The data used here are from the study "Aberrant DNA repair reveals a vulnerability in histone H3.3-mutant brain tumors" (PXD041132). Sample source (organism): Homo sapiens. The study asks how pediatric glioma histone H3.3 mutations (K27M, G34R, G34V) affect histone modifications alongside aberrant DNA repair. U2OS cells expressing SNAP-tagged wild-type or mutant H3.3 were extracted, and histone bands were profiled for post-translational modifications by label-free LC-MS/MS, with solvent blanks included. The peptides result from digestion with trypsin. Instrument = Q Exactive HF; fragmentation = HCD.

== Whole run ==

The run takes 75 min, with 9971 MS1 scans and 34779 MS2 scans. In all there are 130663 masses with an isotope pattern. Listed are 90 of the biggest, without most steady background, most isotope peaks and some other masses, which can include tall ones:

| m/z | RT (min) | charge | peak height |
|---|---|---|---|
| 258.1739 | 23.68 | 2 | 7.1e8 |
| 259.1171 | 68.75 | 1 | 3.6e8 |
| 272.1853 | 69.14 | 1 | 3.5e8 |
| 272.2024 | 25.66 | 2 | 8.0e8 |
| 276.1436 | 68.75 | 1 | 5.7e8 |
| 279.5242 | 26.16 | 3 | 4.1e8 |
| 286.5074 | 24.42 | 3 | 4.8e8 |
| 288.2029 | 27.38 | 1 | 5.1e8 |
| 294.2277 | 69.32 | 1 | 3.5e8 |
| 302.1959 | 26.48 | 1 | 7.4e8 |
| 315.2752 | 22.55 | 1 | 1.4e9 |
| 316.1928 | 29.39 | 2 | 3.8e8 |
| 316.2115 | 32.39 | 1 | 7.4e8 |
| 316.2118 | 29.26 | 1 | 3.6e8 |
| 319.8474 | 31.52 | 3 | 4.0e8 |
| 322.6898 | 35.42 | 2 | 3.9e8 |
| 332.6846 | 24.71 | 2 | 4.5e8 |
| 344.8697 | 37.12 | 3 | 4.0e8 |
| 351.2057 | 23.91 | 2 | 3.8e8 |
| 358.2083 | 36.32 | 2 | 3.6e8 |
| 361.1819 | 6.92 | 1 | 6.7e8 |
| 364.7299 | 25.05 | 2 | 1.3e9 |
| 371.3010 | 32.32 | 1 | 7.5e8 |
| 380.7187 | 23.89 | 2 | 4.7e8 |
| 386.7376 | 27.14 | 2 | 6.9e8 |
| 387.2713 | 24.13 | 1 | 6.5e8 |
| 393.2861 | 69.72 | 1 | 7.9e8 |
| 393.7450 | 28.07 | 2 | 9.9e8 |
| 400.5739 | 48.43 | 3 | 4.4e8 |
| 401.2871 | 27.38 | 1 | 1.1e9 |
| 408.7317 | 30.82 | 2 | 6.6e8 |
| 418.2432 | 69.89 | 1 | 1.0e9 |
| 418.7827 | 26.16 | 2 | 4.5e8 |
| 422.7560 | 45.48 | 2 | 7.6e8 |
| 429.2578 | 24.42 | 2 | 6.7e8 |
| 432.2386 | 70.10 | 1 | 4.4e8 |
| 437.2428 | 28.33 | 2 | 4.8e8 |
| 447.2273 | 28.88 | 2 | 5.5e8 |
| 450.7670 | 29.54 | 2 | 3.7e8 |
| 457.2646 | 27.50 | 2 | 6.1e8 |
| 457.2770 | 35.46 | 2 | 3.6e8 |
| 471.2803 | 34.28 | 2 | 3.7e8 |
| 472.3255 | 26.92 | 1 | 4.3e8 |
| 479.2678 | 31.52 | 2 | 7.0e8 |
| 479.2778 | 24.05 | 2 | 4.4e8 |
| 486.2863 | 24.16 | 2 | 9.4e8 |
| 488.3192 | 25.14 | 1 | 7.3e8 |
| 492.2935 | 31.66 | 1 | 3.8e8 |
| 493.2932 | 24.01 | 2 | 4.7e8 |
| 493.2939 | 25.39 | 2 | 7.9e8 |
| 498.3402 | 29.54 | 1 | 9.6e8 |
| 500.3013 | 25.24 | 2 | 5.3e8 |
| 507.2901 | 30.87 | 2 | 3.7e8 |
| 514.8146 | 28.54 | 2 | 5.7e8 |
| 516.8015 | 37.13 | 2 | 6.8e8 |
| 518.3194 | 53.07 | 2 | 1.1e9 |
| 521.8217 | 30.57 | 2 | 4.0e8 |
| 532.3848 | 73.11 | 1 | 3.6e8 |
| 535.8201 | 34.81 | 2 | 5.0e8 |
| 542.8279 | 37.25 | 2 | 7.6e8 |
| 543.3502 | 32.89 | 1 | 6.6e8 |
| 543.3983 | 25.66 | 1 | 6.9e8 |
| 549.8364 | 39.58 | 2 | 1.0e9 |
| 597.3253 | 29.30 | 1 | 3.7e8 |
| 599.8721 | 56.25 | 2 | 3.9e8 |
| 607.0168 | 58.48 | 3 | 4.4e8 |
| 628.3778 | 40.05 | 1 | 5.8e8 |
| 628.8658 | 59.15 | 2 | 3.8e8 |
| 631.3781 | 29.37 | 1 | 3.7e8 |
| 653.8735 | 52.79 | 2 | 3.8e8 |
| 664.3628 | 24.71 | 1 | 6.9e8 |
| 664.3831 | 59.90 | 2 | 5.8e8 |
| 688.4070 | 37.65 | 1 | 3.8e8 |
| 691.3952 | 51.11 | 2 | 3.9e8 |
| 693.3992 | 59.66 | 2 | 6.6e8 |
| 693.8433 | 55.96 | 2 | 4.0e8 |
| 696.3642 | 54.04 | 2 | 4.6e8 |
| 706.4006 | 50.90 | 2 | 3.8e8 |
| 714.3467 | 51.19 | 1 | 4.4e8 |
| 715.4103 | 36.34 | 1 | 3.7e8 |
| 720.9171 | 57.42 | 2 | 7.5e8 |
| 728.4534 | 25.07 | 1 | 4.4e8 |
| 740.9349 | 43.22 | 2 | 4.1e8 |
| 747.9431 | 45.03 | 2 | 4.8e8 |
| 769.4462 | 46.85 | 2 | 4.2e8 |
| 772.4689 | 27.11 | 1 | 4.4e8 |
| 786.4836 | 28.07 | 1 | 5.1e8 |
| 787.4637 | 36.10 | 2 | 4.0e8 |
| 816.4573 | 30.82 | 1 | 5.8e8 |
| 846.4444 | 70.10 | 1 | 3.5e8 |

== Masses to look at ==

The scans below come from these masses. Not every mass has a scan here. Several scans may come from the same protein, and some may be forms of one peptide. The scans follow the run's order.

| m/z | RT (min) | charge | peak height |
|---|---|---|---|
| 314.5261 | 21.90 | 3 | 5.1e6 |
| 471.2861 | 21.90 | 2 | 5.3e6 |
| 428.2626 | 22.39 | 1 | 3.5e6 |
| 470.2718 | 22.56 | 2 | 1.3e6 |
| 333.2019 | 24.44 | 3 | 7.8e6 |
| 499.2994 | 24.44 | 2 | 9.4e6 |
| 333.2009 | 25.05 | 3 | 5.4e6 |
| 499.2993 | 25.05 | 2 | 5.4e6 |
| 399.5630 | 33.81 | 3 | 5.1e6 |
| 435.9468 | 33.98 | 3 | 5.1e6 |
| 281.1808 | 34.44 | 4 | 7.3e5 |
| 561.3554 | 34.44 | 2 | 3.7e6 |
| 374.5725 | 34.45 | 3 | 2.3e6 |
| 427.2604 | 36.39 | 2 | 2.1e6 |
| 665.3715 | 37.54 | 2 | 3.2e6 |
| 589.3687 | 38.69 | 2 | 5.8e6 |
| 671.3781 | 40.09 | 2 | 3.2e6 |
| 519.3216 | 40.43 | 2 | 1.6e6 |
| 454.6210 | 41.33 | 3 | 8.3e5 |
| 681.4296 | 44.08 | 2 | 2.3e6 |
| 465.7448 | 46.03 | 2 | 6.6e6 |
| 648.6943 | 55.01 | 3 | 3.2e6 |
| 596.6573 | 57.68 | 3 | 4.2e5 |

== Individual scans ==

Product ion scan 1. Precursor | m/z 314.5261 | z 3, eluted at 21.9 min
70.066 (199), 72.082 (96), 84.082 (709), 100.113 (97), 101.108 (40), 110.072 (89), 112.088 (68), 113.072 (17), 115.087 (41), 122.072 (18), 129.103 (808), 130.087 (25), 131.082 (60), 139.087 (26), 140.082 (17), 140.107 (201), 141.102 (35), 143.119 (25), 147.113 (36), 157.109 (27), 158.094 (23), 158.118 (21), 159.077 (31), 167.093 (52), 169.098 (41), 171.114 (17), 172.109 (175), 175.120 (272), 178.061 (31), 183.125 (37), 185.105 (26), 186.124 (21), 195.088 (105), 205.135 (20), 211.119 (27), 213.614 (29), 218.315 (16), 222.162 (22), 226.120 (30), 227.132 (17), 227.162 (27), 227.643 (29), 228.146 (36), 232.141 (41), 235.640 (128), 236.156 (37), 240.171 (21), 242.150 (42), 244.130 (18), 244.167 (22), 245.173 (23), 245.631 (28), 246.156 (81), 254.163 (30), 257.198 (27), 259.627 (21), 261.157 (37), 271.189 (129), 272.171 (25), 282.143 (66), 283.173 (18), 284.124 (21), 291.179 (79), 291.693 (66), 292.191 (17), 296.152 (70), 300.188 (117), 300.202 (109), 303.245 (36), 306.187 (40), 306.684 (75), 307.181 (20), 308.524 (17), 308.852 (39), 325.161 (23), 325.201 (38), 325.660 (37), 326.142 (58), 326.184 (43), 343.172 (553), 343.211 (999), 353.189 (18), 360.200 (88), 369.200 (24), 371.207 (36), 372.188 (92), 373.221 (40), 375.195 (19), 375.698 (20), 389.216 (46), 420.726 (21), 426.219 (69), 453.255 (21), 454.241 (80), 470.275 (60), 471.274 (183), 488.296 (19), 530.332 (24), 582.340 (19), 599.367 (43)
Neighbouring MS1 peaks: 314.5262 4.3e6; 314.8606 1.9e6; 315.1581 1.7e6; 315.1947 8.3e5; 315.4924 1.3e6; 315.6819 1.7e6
Candidate peptides:
  RADKKPAR - confident
Source protein: Histone H1.10 (H1-10, Q92522)
Peak annotations: 343.21 = y3, 84.08 = K-NH3 immonium, 343.17 = b3, 175.12 = y1, 70.07 = P immonium, 471.27 = b4, 172.11 = y3^2, 300.19 = b5^2, 300.20 = y5^2, 246.16 = y2, 454.24 = b4-NH3, 291.18 = b5-H2O^2, 112.09 = R-NH3 immonium, 291.69 = y5-NH3^2, 326.14 = b3-NH3, 599.37 = b5, 326.18 = y3-NH3, 169.10 = int PA, 101.11 = K immonium, 308.85 = precursor-NH3^3, 325.20 = y3-H2O, 236.16 = y4^2, 228.15 = b2, 141.10 = int PA-CO, 227.64 = y4-NH3^2, 257.20 = int KK, 157.11 = y1-H2O, 211.12 = b2-NH3, 158.09 = y1-NH3, 325.16 = b3-H2O, 453.26 = b4-H2O, 582.34 = b5-NH3, 244.13 = int DK, 308.52 = precursor-H2O^3, 227.13 = b4-H2O^2

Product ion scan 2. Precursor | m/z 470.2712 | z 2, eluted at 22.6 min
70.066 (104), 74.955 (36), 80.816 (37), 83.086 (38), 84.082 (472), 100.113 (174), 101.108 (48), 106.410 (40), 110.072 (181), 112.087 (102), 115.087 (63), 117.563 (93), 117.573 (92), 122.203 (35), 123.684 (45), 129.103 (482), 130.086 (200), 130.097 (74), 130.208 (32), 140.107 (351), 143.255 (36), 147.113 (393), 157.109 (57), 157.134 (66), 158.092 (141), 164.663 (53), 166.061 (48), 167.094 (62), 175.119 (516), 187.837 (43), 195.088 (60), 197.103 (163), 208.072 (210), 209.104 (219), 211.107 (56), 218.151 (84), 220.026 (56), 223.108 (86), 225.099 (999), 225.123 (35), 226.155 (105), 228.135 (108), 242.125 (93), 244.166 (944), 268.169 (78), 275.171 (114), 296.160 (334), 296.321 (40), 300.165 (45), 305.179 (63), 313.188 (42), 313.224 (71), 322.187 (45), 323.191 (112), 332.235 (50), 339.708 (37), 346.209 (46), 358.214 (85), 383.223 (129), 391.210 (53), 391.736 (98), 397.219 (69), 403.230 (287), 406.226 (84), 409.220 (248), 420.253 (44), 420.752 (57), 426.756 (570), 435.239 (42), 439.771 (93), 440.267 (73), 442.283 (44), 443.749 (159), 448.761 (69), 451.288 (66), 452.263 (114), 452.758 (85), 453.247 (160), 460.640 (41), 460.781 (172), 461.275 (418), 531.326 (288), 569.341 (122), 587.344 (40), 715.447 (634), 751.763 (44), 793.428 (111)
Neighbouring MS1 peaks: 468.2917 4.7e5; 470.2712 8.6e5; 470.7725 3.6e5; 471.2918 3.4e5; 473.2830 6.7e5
Candidate peptides:
  SHK[Propionyl]KGAGAK - probable
Source protein: Histone H1.10 (H1-10, Q92522)
Peak annotations: 225.10 = b2, 715.45 = y7, 426.76 = y8^2, 129.10 = y1-H2O, 84.08 = K-NH3 immonium, 147.11 = y1, 531.33 = y6, 403.23 = y5, 409.22 = b3, 130.09 = y1-NH3, 110.07 = H immonium, 197.10 = a2, 275.17 = y3, 793.43 = b8, 218.15 = y2, 397.22 = b8^2, 391.21 = b3-H2O, 101.11 = K immonium, 346.21 = y4

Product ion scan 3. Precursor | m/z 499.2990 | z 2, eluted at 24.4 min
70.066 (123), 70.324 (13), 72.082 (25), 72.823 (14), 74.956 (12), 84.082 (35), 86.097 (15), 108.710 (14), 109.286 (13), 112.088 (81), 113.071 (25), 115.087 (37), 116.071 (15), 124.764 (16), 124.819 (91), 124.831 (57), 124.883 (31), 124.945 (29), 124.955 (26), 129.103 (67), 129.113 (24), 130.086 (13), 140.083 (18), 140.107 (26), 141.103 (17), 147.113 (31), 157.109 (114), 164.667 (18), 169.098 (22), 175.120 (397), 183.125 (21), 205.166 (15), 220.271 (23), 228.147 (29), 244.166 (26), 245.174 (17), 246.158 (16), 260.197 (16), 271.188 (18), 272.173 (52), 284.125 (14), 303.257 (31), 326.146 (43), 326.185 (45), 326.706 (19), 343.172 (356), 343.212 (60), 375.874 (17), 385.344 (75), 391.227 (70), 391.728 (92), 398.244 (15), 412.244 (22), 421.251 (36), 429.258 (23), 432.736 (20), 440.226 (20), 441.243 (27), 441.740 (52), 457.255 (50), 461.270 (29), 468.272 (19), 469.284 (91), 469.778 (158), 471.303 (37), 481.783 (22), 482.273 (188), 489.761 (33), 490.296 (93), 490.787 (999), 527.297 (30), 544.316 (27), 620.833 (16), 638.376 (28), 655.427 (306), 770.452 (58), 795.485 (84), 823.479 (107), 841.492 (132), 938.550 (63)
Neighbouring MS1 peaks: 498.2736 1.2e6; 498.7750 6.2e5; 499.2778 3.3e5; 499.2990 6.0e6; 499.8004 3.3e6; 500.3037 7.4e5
Against scan 1, this peptide measures about 56.03 Da heavier. Shared peaks include scan 1's b2, b3, y1, y2 and y3. Moved by the same mass: scan 1's b4 to 527.30.
Candidate peptides:
  RADK[Propionyl]KPAR - probable
Source protein: Histone H1.10 (H1-10, Q92522)
Peak annotations: 490.79 = precursor-NH3^2, 175.12 = y1, 343.17 = b3, 655.43 = y5, 841.49 = y7, 70.07 = P immonium, 157.11 = y1-H2O, 823.48 = b7, 490.30 = precursor-H2O^2, 795.49 = a7, 112.09 = R-NH3 immonium, 343.21 = y3, 770.45 = y6, 326.19 = y3-NH3, 326.15 = b3-NH3, 471.30 = y4, 421.25 = y7^2, 84.08 = K-NH3 immonium, 527.30 = b4, 228.15 = b2, 129.11 = a1, 169.10 = int PA, 412.24 = b7^2, 141.10 = int PA-CO, 246.16 = y2

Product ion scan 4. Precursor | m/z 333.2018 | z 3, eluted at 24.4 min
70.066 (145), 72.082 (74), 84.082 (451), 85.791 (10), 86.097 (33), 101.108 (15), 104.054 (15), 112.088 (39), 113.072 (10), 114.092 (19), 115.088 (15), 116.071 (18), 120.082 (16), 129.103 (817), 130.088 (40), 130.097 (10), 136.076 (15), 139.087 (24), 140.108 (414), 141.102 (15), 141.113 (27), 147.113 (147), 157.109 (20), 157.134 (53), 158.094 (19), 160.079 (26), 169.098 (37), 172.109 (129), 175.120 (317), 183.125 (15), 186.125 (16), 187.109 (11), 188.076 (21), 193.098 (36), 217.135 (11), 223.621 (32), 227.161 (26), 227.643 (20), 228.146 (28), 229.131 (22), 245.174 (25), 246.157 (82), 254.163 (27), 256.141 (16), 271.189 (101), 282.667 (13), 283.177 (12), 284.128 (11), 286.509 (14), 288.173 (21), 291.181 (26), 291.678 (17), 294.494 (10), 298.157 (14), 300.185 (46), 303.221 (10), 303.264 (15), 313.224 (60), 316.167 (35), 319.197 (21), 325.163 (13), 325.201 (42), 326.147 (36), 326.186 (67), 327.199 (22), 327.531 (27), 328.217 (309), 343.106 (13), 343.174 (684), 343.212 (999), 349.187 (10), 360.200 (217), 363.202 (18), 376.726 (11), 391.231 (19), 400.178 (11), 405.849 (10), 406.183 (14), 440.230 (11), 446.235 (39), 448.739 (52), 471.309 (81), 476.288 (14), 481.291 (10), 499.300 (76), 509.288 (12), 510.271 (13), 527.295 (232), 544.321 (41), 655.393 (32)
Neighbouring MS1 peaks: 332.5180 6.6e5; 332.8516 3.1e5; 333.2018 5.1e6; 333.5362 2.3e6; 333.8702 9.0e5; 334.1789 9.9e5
Same neutral mass as scan 3, at another charge and at about the same time. Recurring here: that scan's b2, b3, b4, y1, y2, y3 and y4.
Candidate peptides:
  RADK[Propionyl]KPAR - probable
Source protein: Histone H1.10 (H1-10, Q92522)
Peak annotations: 343.21 = y3, 343.17 = b3, 84.08 = K-NH3 immonium, 175.12 = y1, 328.22 = y5^2, 527.30 = b4, 70.07 = P immonium, 172.11 = y3^2, 246.16 = y2, 471.31 = y4, 499.30 = precursor^2, 326.19 = y3-NH3, 313.22 = int K[Propionyl]K, 325.20 = y3-H2O, 112.09 = R-NH3 immonium, 169.10 = int PA, 326.15 = b3-NH3, 655.39 = b5, 228.15 = b2, 327.53 = precursor-NH3^3, 327.20 = precursor-H2O^3, 229.13 = y2-NH3, 319.20 = b5-H2O^2, 157.11 = y1-H2O, 227.64 = y4-NH3^2, 158.09 = y1-NH3, 141.10 = int PA-CO, 101.11 = K immonium, 325.16 = b3-H2O, 510.27 = b4-NH3, 509.29 = b4-H2O, 376.73 = b6^2

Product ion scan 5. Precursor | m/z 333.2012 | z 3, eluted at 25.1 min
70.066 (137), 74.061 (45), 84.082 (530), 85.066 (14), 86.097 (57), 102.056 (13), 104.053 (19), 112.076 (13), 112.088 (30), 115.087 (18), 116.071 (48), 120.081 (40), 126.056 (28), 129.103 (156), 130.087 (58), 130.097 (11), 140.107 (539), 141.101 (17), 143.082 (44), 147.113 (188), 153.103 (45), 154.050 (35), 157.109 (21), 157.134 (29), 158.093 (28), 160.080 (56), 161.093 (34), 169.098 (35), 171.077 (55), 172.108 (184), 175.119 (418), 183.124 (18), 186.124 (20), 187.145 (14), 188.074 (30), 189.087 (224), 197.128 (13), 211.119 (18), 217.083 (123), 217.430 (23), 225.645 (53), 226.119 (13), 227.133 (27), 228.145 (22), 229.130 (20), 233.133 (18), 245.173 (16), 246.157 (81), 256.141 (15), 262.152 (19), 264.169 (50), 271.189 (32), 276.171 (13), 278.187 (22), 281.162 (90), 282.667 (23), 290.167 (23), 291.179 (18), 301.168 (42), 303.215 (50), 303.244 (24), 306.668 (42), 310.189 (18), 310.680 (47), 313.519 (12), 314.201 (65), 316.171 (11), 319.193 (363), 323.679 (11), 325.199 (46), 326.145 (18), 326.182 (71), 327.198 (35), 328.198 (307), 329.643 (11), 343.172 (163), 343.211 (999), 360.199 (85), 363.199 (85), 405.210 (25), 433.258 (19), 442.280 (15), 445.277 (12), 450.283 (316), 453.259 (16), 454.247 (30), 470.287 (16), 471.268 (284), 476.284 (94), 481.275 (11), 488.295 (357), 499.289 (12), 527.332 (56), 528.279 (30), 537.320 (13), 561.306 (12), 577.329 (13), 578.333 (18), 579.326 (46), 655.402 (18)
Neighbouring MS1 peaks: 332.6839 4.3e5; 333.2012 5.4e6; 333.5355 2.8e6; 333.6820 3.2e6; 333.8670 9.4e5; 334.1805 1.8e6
Same neutral mass as scan 3, at another charge. A modification may sit on another residue here, which would move the fragments between the two sites. The peaks in common include scan 3's b2, b3, y1, y2 and y3.
Candidate peptides:
  RADKK[Propionyl]PAR - probable
Source protein: Histone H1.10 (H1-10, Q92522)
Peak annotations: 343.21 = y3, 84.08 = K-NH3 immonium, 175.12 = y1, 319.19 = b5-H2O^2, 328.20 = b5^2, 471.27 = b4, 172.11 = y3^2, 343.17 = b3, 70.07 = P immonium, 246.16 = y2, 326.18 = y3-NH3, 527.33 = y4, 264.17 = y4^2, 325.20 = y3-H2O, 327.20 = precursor-H2O^3, 169.10 = int PA, 112.09 = R-NH3 immonium, 158.09 = y1-NH3, 227.13 = b4-H2O^2, 228.15 = b2, 157.11 = y1-H2O, 229.13 = y2-NH3, 211.12 = b2-NH3, 326.15 = b3-NH3, 141.10 = int PA-CO, 453.26 = b4-H2O, 499.29 = int ADKK[Propionyl]

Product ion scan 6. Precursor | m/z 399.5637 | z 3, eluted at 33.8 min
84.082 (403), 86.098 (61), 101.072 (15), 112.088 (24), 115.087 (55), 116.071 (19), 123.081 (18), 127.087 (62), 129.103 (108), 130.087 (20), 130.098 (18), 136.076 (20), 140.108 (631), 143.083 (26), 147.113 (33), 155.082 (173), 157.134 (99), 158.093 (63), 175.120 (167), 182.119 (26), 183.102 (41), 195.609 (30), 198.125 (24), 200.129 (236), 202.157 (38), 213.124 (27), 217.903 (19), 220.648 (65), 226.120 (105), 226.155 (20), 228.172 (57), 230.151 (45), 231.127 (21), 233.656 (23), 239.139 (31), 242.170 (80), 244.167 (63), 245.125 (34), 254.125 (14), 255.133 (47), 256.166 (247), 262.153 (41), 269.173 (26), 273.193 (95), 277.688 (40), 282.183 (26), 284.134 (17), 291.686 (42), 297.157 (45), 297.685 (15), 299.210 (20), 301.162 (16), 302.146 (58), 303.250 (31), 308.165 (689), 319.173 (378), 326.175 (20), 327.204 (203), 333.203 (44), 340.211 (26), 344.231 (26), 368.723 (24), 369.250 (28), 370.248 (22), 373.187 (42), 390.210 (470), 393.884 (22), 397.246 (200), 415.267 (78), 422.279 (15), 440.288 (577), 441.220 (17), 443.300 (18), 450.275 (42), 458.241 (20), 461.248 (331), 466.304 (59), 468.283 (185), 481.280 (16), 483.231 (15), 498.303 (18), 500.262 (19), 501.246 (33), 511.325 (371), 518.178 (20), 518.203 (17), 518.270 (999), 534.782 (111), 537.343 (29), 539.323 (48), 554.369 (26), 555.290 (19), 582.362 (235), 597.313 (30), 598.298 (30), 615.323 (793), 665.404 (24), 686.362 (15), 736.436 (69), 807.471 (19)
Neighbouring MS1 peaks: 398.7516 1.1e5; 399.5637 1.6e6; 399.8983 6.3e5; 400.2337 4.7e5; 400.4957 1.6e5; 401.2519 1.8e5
Candidate peptides:
  AK[Propionyl]K[Propionyl]AAPGAAGSR - likely
Source protein: Histone H1.10 (H1-10, Q92522), if the peptide is right
Peak annotations: 518.27 = y6, 615.32 = y7, 308.17 = y7^2, 440.29 = b3, 390.21 = y4, 319.17 = y3, 511.33 = b4, 461.25 = y5, 256.17 = b2, 582.36 = b5, 327.20 = int K[Propionyl]AA, 155.08 = int PG, 175.12 = y1, 226.12 = int APG, 736.44 = b7, 220.65 = b3^2, 158.09 = y1-NH3, 127.09 = int PG-CO, 302.15 = y3-NH3, 228.17 = a2, 115.09 = int AA-CO, 297.16 = int AAPG, 373.19 = y4-NH3, 291.69 = b5^2, 262.15 = y2, 245.13 = y2-NH3, 501.25 = y6-NH3, 239.14 = b2-NH3, 597.31 = y7-H2O, 598.30 = y7-NH3, 195.61 = y4^2, 369.25 = int K[Propionyl]K[Propionyl], 340.21 = b6^2, 554.37 = a5, 143.08 = int AA, 368.72 = b7^2, 112.09 = R-NH3 immonium, 231.13 = y5^2, 807.47 = b8, 500.26 = y6-H2O, 301.16 = y3-H2O, 422.28 = b3-H2O, 686.36 = y8

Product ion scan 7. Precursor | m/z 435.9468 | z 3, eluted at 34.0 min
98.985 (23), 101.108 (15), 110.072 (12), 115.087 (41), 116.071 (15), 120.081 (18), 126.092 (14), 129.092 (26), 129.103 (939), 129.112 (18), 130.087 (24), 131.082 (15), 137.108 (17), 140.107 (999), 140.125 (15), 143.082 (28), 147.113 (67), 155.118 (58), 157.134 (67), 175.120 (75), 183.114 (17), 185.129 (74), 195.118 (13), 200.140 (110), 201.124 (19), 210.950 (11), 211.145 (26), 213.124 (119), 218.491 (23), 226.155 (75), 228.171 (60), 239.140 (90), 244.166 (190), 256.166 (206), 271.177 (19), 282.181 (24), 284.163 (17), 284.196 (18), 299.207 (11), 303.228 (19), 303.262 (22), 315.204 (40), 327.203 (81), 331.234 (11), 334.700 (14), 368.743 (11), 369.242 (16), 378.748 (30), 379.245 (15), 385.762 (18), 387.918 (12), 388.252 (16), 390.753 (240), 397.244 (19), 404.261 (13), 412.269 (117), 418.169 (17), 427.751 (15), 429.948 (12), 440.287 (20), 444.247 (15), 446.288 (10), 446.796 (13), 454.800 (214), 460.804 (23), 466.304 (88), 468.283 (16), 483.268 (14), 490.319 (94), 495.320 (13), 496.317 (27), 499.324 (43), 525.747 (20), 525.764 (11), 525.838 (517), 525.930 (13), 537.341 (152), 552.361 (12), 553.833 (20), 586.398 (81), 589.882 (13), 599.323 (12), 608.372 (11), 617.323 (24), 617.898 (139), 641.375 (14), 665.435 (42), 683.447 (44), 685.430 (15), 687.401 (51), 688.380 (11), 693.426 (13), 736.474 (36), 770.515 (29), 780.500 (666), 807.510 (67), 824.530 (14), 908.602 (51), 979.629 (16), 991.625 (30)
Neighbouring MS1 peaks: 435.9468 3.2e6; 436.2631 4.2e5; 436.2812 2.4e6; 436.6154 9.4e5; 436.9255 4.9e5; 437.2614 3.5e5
Candidate peptides:
  K[Propionyl]AAKPSVPKVPK - possible
Source protein: Histone H1.10 (H1-10, Q92522), if the peptide is right
Peak annotations: 129.10 = y1-H2O, 525.84 = y10^2, 256.17 = b2, 244.17 = y2, 490.32 = y9^2, 239.14 = b2-NH3, 327.20 = b3, 226.16 = y2-H2O, 147.11 = y1, 157.13 = a1, 228.17 = a2, 736.47 = y7-H2O, 130.09 = y1-NH3, 271.18 = int AAK, 284.16 = int PSV, 979.63 = y9, 101.11 = K immonium, 429.95 = precursor-H2O^3, 368.74 = y7-H2O^2, 299.21 = a3

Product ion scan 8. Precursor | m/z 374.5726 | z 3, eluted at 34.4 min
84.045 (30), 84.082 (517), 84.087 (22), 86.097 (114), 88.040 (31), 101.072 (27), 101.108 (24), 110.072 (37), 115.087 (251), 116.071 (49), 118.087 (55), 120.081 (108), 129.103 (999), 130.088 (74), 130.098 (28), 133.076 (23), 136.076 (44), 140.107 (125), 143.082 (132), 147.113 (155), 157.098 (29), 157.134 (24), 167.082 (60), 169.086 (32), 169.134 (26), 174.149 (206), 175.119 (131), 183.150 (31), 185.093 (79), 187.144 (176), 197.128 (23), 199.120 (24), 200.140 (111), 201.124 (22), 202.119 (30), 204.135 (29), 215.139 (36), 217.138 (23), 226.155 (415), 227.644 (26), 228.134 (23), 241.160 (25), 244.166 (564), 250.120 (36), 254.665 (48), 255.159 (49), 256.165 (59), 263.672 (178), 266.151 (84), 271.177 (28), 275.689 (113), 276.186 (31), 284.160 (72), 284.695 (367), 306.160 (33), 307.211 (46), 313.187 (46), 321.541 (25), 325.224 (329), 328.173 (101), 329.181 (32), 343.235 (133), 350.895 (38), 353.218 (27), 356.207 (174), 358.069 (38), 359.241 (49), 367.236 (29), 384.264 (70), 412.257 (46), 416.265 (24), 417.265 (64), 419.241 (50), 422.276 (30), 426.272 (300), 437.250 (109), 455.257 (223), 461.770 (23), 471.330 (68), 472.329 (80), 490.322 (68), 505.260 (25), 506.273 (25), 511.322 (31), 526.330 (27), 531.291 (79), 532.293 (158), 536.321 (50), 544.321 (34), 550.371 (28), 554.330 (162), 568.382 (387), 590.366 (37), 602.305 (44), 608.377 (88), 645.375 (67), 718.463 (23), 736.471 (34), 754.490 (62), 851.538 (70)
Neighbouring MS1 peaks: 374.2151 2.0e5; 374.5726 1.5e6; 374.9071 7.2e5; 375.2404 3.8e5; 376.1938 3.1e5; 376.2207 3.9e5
Candidate peptides:
  AAKPSVPKVPK - confident
Source protein: Histone H1.10 (H1-10, Q92522)
Peak annotations: 129.10 = y1-H2O, 244.17 = y2, 84.08 = K-NH3 immonium, 226.16 = y2-H2O, 568.38 = y5, 284.70 = y5^2, 325.22 = y3-H2O, 426.27 = y8^2, 115.09 = a2, 455.26 = b5, 554.33 = b6, 147.11 = y1, 343.24 = y3, 143.08 = b2, 437.25 = b5-H2O, 608.38 = int PSVPKV, 266.15 = int PSV-H2O, 130.09 = y1-NH3, 284.16 = int PSV, 851.54 = y8, 471.33 = y4, 490.32 = y9^2, 417.27 = y8-H2O^2, 754.49 = y7, 536.32 = b6-H2O, 313.19 = int KPS, 412.26 = int KPSV, 350.90 = y10^3, 736.47 = y7-H2O, 422.28 = int PKVP, 271.18 = b3, 101.11 = K immonium, 228.13 = b5^2

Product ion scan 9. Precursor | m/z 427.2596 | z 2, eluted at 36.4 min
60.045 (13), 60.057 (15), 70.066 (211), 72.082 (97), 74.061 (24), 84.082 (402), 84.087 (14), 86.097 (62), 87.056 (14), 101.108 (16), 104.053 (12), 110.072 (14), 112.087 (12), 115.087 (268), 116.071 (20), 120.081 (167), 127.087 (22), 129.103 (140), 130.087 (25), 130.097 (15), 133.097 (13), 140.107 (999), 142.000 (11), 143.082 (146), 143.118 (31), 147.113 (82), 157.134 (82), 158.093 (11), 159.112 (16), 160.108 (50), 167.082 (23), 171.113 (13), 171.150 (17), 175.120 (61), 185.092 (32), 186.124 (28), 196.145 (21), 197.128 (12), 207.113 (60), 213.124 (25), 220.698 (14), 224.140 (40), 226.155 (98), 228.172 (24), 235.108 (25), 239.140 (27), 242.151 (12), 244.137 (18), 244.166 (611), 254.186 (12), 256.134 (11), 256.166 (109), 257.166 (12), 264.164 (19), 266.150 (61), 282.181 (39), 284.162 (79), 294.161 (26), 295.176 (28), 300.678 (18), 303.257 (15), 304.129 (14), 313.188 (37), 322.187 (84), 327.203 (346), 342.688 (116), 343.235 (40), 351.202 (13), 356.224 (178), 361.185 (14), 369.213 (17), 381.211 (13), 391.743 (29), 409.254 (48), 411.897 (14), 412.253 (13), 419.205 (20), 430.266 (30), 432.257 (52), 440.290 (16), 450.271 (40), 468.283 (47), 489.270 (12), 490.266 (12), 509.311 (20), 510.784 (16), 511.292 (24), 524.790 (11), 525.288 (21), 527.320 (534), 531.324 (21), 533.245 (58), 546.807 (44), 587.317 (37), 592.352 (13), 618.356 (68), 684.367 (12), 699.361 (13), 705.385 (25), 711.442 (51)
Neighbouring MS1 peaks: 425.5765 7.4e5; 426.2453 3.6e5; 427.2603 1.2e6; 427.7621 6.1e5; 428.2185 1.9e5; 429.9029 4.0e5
Against scan 8, the neutral mass is about 268.19 Da lighter. Shared peaks include scan 8's b2, y1, y2 and y3. Moved by the same mass, divided by the ion's charge: that scan's y9^2 to 356.22 (y6^2 here).
Candidate peptides:
  AAK[Propionyl]PSVPK - probable
Source protein: Histone H1.10 (H1-10, Q92522)
Peak annotations: 244.17 = y2, 527.32 = y5, 84.08 = K-NH3 immonium, 327.20 = b3, 115.09 = a2, 70.07 = P immonium, 356.22 = y6^2, 143.08 = b2, 129.10 = y1-H2O, 256.17 = int AK[Propionyl], 226.16 = y2-H2O, 72.08 = V immonium, 147.11 = y1, 284.16 = int PSV, 266.15 = int PSV-H2O, 711.44 = y6, 468.28 = int K[Propionyl]PSV, 343.24 = y3, 282.18 = int K[Propionyl]P, 185.09 = int PS, 430.27 = y4, 391.74 = y7^2, 130.09 = y1-NH3, 228.17 = int AK[Propionyl]-CO, 511.29 = b5, 167.08 = int PS-H2O, 509.31 = y5-H2O, 264.16 = y5^2, 369.21 = int K[Propionyl]PS, 101.11 = K immonium, 381.21 = int PSVP, 351.20 = int K[Propionyl]PS-H2O, 60.05 = S immonium, 412.25 = y4-H2O, 592.35 = b6-H2O, 197.13 = int VP, 254.19 = int K[Propionyl]P-CO

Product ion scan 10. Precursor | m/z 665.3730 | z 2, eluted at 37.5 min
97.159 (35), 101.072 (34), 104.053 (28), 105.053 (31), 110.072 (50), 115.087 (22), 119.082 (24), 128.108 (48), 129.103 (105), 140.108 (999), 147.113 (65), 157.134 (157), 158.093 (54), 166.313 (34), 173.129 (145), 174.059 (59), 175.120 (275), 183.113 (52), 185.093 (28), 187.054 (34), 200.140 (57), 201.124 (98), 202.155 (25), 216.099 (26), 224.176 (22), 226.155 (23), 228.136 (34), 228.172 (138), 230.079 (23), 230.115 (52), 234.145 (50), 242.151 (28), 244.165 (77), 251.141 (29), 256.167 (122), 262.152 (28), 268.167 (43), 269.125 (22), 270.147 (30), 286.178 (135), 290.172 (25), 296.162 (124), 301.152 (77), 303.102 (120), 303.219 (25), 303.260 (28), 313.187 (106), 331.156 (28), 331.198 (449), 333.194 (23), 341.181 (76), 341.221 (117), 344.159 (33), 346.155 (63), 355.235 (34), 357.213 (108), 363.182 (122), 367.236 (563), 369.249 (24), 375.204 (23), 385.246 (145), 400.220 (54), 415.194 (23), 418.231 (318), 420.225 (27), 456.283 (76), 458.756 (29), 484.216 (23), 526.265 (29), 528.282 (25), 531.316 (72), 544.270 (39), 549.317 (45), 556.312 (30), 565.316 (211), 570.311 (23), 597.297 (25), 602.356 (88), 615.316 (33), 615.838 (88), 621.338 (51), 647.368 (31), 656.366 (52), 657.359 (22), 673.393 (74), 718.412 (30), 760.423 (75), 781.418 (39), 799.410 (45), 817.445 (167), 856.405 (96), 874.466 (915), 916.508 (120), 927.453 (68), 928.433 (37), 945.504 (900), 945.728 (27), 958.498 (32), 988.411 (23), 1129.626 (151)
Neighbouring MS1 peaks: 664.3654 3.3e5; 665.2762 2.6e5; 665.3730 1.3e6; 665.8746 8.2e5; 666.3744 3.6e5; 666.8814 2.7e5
Candidate peptides:
  VTK[Propionyl]AGGSAALSPSK - probable
Source protein: Histone H1.10 (H1-10, Q92522)
Peak annotations: 874.47 = y10, 945.50 = y11, 367.24 = b3-H2O, 331.20 = y3, 418.23 = y4, 565.32 = y12^2, 817.45 = y9, 1129.63 = y12, 173.13 = a2, 385.25 = b3, 228.17 = int K[Propionyl]A-CO, 286.18 = int TK[Propionyl], 256.17 = int K[Propionyl]A, 357.21 = int TK[Propionyl]A, 313.19 = y3-H2O, 129.10 = y1-H2O, 201.12 = b2, 615.84 = y13^2, 602.36 = y6, 456.28 = b4, 760.42 = y8, 673.39 = y7, 531.32 = y5, 147.11 = y1, 400.22 = b9^2, 183.11 = b2-H2O, 230.12 = int SAA, 656.37 = precursor-H2O^2, 234.15 = y2, 268.17 = int TK[Propionyl]-H2O, 781.42 = b9-H2O, 556.31 = y12-H2O^2, 185.09 = int SP, 216.10 = int GSA, 657.36 = b7

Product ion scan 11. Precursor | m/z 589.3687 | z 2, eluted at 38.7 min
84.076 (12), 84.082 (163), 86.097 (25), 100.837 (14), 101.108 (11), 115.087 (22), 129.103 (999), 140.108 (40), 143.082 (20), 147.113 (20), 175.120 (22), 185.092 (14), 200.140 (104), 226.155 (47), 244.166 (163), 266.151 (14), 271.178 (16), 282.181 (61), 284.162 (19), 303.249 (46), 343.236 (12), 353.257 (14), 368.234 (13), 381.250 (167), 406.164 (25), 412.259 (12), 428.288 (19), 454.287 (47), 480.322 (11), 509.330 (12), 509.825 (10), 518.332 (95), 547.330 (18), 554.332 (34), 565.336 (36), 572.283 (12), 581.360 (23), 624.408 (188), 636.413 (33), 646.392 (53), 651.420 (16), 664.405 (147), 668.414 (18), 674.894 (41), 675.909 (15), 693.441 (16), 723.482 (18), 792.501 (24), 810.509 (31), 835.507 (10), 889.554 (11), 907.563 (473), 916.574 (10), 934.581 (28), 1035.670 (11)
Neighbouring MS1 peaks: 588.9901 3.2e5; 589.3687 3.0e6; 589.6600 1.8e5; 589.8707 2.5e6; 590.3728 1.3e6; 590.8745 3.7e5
Against scan 8, the neutral mass is about 56.03 Da heavier. Shared peaks include scan 8's b2, b3, b6, y1, y2 and y3. Moved by the same mass, divided by the ion's charge: scan 8's y5 to 624.41, y7 to 810.51, y8 to 907.56, y8^2 to 454.29, y9^2 to 518.33.
Candidate peptides:
  AAKPSVPK[Propionyl]VPK - likely
Source protein: Histone H1.10 (H1-10, Q92522), if the peptide is right
Peak annotations: 129.10 = y1-H2O, 907.56 = y8, 624.41 = y5, 381.25 = int VPK[Propionyl], 84.08 = K-NH3 immonium, 244.17 = y2, 664.41 = int PSVPK[Propionyl]V, 518.33 = y9^2, 226.16 = y2-H2O, 454.29 = y8^2, 565.34 = int PSVPK[Propionyl], 554.33 = b6, 810.51 = y7, 934.58 = b9, 792.50 = y7-H2O, 115.09 = a2, 147.11 = y1, 143.08 = b2, 284.16 = int PSV, 723.48 = y6, 271.18 = b3, 266.15 = int PSV-H2O, 368.23 = b4, 509.33 = y9-H2O^2, 412.26 = int KPSV, 343.24 = y3, 480.32 = int VPK[Propionyl]V, 889.55 = y8-H2O, 101.11 = K immonium, 1035.67 = y9, 916.57 = b9-H2O, 509.83 = y9-NH3^2, 835.51 = b8

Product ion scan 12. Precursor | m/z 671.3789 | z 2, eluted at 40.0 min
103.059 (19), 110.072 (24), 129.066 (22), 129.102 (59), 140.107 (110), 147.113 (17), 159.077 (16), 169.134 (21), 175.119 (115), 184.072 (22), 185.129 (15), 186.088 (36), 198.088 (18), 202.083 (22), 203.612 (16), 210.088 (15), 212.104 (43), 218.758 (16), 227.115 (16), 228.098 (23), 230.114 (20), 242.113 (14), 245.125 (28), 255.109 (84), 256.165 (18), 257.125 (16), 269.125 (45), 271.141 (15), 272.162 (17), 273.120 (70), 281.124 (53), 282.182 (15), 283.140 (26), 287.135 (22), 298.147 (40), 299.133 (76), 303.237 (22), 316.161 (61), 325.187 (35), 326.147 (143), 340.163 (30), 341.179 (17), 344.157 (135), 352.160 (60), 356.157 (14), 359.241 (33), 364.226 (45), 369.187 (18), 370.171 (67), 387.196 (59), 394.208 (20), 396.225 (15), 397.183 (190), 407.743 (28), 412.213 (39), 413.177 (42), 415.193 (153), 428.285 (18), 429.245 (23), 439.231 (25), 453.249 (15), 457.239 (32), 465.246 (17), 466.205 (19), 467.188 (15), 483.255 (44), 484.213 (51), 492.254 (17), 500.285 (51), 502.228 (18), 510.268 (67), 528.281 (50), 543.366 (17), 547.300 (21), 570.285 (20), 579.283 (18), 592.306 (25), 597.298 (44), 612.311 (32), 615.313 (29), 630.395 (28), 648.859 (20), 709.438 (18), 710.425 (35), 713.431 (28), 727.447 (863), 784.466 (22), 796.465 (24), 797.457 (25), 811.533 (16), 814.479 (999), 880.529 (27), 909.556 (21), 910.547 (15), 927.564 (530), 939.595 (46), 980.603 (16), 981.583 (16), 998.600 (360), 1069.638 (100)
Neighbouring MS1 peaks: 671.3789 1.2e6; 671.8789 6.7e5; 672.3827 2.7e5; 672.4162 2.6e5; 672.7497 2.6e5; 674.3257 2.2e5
Candidate peptides:
  AGGSAALSPSK[Propionyl]K[Propionyl]R - probable
Source protein: Histone H1.10 (H1-10, Q92522)
Peak annotations: 814.48 = y6, 727.45 = y5, 927.56 = y7, 998.60 = y8, 397.18 = b6-H2O, 415.19 = b6, 326.15 = b5-H2O, 344.16 = b5, 175.12 = y1, 1069.64 = y9, 255.11 = b4-H2O, 273.12 = b4, 510.27 = b7-H2O, 316.16 = a5, 387.20 = a6, 500.29 = a7, 528.28 = b7, 483.26 = b11-H2O^2, 597.30 = b8-H2O, 212.10 = int SAA-H2O, 186.09 = b3, 710.43 = y5-NH3, 359.24 = y2, 615.31 = b8, 407.74 = y6^2, 630.40 = y4, 245.13 = a4, 797.46 = y6-NH3, 796.47 = y6-H2O, 129.07 = b2, 202.08 = int GGS, 287.14 = int GSAA, 184.07 = int GGS-H2O, 909.56 = y7-H2O, 230.11 = int SAA, 256.17 = int AAL, 709.44 = y5-H2O, 272.16 = int SK[Propionyl], 543.37 = y3, 981.58 = y8-NH3, 159.08 = int SA, 185.13 = int AL

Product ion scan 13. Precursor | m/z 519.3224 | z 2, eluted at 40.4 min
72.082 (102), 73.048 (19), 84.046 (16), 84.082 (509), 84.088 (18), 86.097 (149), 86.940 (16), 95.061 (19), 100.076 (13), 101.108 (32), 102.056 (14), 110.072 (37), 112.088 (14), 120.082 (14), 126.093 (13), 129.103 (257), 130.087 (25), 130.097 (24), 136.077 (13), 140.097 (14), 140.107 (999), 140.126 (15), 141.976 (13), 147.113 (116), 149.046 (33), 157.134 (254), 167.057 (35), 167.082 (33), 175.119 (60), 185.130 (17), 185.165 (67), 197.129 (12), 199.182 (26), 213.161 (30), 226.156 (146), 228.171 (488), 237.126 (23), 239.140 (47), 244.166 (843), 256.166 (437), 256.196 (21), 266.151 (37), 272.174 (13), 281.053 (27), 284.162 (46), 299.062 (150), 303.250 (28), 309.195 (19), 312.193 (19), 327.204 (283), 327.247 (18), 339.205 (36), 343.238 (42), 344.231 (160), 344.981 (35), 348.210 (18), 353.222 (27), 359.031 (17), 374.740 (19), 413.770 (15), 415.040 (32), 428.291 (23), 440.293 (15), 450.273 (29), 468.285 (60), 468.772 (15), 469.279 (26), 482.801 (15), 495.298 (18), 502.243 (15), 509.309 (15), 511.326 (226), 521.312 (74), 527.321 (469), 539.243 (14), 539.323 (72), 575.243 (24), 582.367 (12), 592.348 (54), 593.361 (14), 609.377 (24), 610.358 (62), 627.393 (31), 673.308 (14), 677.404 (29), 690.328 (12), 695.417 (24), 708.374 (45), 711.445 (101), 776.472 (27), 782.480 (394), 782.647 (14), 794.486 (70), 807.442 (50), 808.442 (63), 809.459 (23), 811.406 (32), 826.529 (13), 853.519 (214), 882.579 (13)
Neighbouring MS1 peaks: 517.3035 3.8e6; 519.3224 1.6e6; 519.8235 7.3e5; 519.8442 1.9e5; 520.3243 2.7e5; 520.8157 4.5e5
Compared with scan 9, this peptide measures about 184.13 Da heavier. Shared peaks include that scan's y1, y2, y3, y5 and y6. Moved by the same mass: that scan's b2 to 327.20 (b3 here), b3 to 511.33 (b4 here), b5 to 695.42 (b6 here).
Candidate peptides:
  K[Propionyl]AAK[Propionyl]PSVPK - probable
Source protein: Histone H1.10 (H1-10, Q92522)
Peak annotations: 244.17 = y2, 84.08 = K-NH3 immonium, 228.17 = a2, 527.32 = y5, 256.17 = b2, 782.48 = y7, 327.20 = b3, 129.10 = y1-H2O, 157.13 = a1, 511.33 = b4, 853.52 = y8, 226.16 = y2-H2O, 147.11 = y1, 72.08 = V immonium, 711.45 = y6, 794.49 = b7, 468.29 = int K[Propionyl]PSV, 239.14 = b2-NH3, 284.16 = int PSV, 343.24 = y3, 266.15 = int PSV-H2O, 339.21 = b6-H2O^2, 101.11 = K immonium, 677.40 = b6-H2O, 353.22 = int AK[Propionyl]P, 776.47 = b7-H2O, 130.09 = y1-NH3, 695.42 = b6, 309.20 = b3-H2O, 348.21 = b6^2, 509.31 = y5-H2O, 197.13 = int VP

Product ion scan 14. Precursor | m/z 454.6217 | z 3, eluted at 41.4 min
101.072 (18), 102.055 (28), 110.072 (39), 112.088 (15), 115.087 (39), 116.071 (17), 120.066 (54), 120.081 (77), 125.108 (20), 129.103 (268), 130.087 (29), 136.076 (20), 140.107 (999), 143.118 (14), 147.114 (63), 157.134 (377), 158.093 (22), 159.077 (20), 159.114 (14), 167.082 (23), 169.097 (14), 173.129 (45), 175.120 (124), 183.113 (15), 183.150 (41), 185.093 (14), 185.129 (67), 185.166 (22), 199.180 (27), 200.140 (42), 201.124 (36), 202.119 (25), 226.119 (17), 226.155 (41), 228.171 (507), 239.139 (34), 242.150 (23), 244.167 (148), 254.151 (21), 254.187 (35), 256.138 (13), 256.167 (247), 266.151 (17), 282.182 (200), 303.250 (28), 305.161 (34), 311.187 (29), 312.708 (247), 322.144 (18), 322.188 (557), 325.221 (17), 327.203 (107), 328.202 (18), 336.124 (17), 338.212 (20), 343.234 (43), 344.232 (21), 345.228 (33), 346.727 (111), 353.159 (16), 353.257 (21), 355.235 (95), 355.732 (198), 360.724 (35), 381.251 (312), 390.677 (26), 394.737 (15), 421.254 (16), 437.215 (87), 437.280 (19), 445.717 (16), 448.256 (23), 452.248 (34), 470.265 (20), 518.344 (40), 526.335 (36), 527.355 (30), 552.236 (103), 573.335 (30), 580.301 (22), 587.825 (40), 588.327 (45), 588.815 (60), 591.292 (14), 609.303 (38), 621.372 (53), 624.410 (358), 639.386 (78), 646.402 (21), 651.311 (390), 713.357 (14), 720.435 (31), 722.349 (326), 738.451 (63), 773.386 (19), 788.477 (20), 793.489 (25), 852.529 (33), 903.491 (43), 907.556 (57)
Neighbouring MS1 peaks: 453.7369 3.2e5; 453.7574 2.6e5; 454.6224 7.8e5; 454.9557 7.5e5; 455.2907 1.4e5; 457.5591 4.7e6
Relative to scan 13, this peptide measures about 324.21 Da heavier. The peaks in common include that scan's b2, b3, y1, y2 and y3.
Candidate peptides:
  K[Propionyl]AAKPSVPK[Propionyl]VPK - probable
Source protein: Histone H1.10 (H1-10, Q92522)
Peak annotations: 228.17 = a2, 157.13 = a1, 624.41 = y5, 381.25 = int VPK[Propionyl], 129.10 = y1-H2O, 312.71 = y5^2, 256.17 = b2, 244.17 = y2, 327.20 = b3, 639.39 = b6, 147.11 = y1, 738.45 = b7, 907.56 = y8, 621.37 = b6-H2O, 343.23 = y3, 226.16 = y2-H2O, 360.72 = b7-H2O^2, 239.14 = b2-NH3, 720.44 = b7-H2O, 527.36 = y4, 130.09 = y1-NH3, 311.19 = b6-H2O^2, 793.49 = y7-NH3, 325.22 = y3-H2O

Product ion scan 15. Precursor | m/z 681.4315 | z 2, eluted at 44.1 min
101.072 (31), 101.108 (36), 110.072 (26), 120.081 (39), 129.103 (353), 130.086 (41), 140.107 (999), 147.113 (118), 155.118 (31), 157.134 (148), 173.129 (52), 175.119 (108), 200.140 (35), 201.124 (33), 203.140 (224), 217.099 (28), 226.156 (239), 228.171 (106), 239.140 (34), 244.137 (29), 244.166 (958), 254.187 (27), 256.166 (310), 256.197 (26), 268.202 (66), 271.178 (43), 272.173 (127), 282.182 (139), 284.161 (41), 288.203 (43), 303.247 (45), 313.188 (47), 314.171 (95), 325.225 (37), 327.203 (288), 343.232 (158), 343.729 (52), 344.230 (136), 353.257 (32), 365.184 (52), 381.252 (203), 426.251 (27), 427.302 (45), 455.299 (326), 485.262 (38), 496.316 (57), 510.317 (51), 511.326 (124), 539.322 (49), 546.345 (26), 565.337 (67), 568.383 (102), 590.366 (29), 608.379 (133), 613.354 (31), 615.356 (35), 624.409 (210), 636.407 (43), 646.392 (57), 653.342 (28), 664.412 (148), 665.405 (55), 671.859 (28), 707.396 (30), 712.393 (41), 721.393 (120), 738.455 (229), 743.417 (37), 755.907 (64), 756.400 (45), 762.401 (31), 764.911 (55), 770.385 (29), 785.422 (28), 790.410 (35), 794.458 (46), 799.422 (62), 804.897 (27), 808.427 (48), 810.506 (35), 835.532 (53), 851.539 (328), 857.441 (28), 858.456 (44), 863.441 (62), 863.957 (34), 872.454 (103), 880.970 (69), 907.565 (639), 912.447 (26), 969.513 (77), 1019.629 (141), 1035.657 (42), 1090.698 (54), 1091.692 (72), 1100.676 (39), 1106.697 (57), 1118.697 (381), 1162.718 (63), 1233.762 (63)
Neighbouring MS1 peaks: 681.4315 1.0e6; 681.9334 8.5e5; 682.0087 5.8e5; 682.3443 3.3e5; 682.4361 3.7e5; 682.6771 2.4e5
Candidate peptides:
  KAAK[Propionyl]PSVPK[Propionyl]VPK - possible
  K[Propionyl]AAKPSVPK[Propionyl]VPK - unlikely
The fragments leave the site open.
Source protein: Histone H1.10 (H1-10, Q92522), if the peptide is right
Peak annotations (first sequence): 244.17 = y2, 907.57 = y8, 1118.70 = b10, 129.10 = y1-H2O, 455.30 = b4, 327.20 = int AAK[Propionyl], 226.16 = y2-H2O, 738.46 = b7, 624.41 = y5, 381.25 = int VPK[Propionyl], 343.23 = y3, 1019.63 = b9, 608.38 = b11^2, 147.11 = y1, 1091.69 = y9, 565.34 = int PSVPK[Propionyl], 1162.72 = y10, 1233.76 = y11, 1090.70 = a10, 510.32 = b9^2, 427.30 = a4, 271.18 = b3, 130.09 = y1-NH3, 284.16 = int PSV, 1100.68 = b10-H2O, 325.23 = y3-H2O, 101.11 = a1, 810.51 = y7, 200.14 = b2, 546.35 = y9^2

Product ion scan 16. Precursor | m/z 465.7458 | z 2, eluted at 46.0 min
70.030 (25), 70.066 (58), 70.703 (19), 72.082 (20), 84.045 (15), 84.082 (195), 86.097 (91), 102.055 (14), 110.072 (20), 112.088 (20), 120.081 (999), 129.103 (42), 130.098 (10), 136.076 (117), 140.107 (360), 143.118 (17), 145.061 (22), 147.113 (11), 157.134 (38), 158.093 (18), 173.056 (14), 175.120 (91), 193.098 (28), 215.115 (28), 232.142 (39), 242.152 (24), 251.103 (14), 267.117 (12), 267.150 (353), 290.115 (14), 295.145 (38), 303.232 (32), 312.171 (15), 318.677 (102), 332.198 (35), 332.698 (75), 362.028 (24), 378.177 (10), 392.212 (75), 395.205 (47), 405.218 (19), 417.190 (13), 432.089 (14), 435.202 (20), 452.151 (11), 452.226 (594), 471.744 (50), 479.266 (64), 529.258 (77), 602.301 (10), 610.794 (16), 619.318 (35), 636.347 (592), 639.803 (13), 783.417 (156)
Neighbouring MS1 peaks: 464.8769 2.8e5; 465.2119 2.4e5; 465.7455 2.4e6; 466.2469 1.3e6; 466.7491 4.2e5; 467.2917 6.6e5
Candidate peptides:
  FFK[Propionyl]GYGR - probable
Source protein: Serine/arginine-rich splicing factor 5 (SRSF5, Q13243)
Peak annotations: 120.08 = F immonium, 452.23 = y4, 636.35 = y5, 267.15 = a2, 783.42 = y6, 136.08 = Y immonium, 318.68 = y5^2, 175.12 = y1, 392.21 = y6^2, 479.27 = b3, 395.21 = y3, 232.14 = y2, 295.15 = b2, 332.20 = int FK[Propionyl], 619.32 = y5-NH3, 215.12 = y2-NH3, 242.15 = int K[Propionyl]G, 112.09 = R-NH3 immonium, 435.20 = y4-NH3, 158.09 = y1-NH3, 378.18 = y3-NH3

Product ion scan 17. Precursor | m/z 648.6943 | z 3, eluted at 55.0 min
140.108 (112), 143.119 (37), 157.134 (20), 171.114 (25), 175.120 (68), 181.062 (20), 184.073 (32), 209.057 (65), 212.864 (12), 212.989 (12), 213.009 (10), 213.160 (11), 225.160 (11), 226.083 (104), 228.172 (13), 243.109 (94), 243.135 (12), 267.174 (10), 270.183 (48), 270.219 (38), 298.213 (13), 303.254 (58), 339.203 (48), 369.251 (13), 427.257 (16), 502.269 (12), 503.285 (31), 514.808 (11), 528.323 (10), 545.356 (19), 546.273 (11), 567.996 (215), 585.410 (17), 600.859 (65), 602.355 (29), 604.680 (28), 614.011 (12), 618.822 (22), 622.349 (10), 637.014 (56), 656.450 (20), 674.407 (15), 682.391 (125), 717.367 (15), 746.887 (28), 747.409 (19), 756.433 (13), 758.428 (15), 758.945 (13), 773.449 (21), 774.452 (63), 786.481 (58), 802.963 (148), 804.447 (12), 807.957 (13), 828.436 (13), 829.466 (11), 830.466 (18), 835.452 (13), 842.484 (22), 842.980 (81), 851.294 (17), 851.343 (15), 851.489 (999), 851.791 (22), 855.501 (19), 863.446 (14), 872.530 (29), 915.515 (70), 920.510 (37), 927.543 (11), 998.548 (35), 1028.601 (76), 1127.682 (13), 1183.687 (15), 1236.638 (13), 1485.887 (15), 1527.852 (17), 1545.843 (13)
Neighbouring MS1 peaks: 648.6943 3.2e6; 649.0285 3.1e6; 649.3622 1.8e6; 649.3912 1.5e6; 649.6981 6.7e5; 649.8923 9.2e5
Candidate peptides:
  NQPGK[Propionyl]YSQLVVETIRR - probable
Source protein: Histone H1.10 (H1-10, Q92522)
Peak annotations: 851.49 = y14^2, 568.00 = y14^3, 802.96 = y13^2, 682.39 = y11^2, 226.08 = b2-NH3, 243.11 = b2, 842.98 = y14-NH3^2, 915.52 = y15^2, 175.12 = y1, 600.86 = y10^2, 774.45 = y12^2, 339.20 = int PGK[Propionyl], 872.53 = y7, 842.48 = y14-H2O^2, 855.50 = y7-NH3, 545.36 = y4, 1183.69 = y10-NH3, 756.43 = y6-NH3, 502.27 = int PGK[Propionyl]Y, 213.16 = int LV, 528.32 = y4-NH3

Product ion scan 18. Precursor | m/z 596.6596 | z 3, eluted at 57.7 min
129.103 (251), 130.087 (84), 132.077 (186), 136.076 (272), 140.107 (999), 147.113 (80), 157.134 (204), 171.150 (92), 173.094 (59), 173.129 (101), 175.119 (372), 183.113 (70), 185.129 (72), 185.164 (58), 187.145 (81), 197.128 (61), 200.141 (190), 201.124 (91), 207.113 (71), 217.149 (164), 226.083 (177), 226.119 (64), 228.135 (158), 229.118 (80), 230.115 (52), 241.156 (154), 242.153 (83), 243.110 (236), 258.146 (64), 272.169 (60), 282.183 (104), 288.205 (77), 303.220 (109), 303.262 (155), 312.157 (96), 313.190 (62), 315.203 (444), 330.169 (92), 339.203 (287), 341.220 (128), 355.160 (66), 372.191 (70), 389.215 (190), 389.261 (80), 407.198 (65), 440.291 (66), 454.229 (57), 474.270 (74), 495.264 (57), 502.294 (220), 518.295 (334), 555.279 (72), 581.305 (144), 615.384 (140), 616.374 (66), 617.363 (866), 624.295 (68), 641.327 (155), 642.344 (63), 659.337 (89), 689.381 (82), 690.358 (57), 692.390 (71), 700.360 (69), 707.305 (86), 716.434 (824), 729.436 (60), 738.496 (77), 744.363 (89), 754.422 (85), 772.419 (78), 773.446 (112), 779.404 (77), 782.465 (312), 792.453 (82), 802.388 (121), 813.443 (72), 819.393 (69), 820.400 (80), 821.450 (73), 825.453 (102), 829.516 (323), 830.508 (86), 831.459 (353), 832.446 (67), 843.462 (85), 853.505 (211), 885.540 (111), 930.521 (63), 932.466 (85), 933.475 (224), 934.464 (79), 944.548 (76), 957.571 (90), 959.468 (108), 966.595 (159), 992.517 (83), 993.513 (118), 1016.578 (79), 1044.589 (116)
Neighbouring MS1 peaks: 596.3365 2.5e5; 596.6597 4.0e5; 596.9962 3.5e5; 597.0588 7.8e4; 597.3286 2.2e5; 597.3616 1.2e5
Relative to scan 17, this peptide measures about 156.10 Da lighter. Shared peaks include scan 17's b2 and y1. Shifted by that mass, divided by the ion's charge: scan 17's y7 to 716.43 (y6 here), y14^2 to 773.45 (y13^2 here).
Candidate peptides:
  NQPGK[Propionyl]YSQLVVETIR - probable
Source protein: Histone H1.10 (H1-10, Q92522)
Peak annotations: 617.36 = y5, 716.43 = y6, 175.12 = y1, 518.30 = y4, 829.52 = y7, 339.20 = int PGK[Propionyl], 136.08 = Y immonium, 243.11 = b2, 226.08 = b2-NH3, 581.31 = b5, 341.22 = int QLV, 1044.59 = y9, 773.45 = y13^2, 959.47 = b8, 312.16 = int VET-H2O, 330.17 = int VET, 957.57 = y8, 744.36 = b6, 288.21 = y2, 700.36 = b12^2, 440.29 = int QLVV, 407.20 = b7-H2O^2

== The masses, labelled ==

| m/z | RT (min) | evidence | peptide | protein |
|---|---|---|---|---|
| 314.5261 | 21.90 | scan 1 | RADKKPAR | H1-10 |
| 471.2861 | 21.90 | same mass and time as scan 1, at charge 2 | RADKKPAR | H1-10 |
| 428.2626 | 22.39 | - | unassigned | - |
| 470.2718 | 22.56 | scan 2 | SHK[Propionyl]KGAGAK | H1-10 |
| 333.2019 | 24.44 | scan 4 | RADK[Propionyl]KPAR | H1-10 |
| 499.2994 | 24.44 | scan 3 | RADK[Propionyl]KPAR | H1-10 |
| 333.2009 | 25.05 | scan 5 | RADKK[Propionyl]PAR | H1-10 |
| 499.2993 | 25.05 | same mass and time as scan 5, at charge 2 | RADKK[Propionyl]PAR | H1-10 |
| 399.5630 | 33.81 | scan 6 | AK[Propionyl]K[Propionyl]AAPGAAGSR (uncertain) | H1-10, if the peptide is right |
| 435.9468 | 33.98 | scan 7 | K[Propionyl]AAKPSVPKVPK (only a guess) | H1-10, if the peptide is right |
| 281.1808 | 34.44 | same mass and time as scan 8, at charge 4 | AAKPSVPKVPK | H1-10 |
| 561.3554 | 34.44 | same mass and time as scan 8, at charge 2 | AAKPSVPKVPK | H1-10 |
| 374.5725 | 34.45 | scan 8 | AAKPSVPKVPK | H1-10 |
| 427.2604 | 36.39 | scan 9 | AAK[Propionyl]PSVPK | H1-10 |
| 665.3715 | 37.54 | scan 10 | VTK[Propionyl]AGGSAALSPSK | H1-10 |
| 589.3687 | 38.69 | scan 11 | AAKPSVPK[Propionyl]VPK (uncertain) | H1-10, if the peptide is right |
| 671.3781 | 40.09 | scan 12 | AGGSAALSPSK[Propionyl]K[Propionyl]R | H1-10 |
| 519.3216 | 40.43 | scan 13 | K[Propionyl]AAK[Propionyl]PSVPK | H1-10 |
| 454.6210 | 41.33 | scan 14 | K[Propionyl]AAKPSVPK[Propionyl]VPK | H1-10 |
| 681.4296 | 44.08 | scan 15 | KAAK[Propionyl]PSVPK[Propionyl]VPK (only a guess) | H1-10, if the peptide is right |
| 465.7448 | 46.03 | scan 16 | FFK[Propionyl]GYGR | SRSF5 |
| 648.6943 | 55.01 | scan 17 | NQPGK[Propionyl]YSQLVVETIRR | H1-10 |
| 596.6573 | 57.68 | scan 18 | NQPGK[Propionyl]YSQLVVETIR | H1-10 |

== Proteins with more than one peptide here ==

- Scans 1, 2, 3, 4, 5, 8, 9, 10, 12, 13, 14, 17 and 18: 10 peptides of Histone H1.10 (H1-10, Q92522). These scans cover residues 21-36, 43-58, 156-163, 171-179 and 199-210 of its 213 residues. Scans 6, 7, 11 and 15 may belong here too.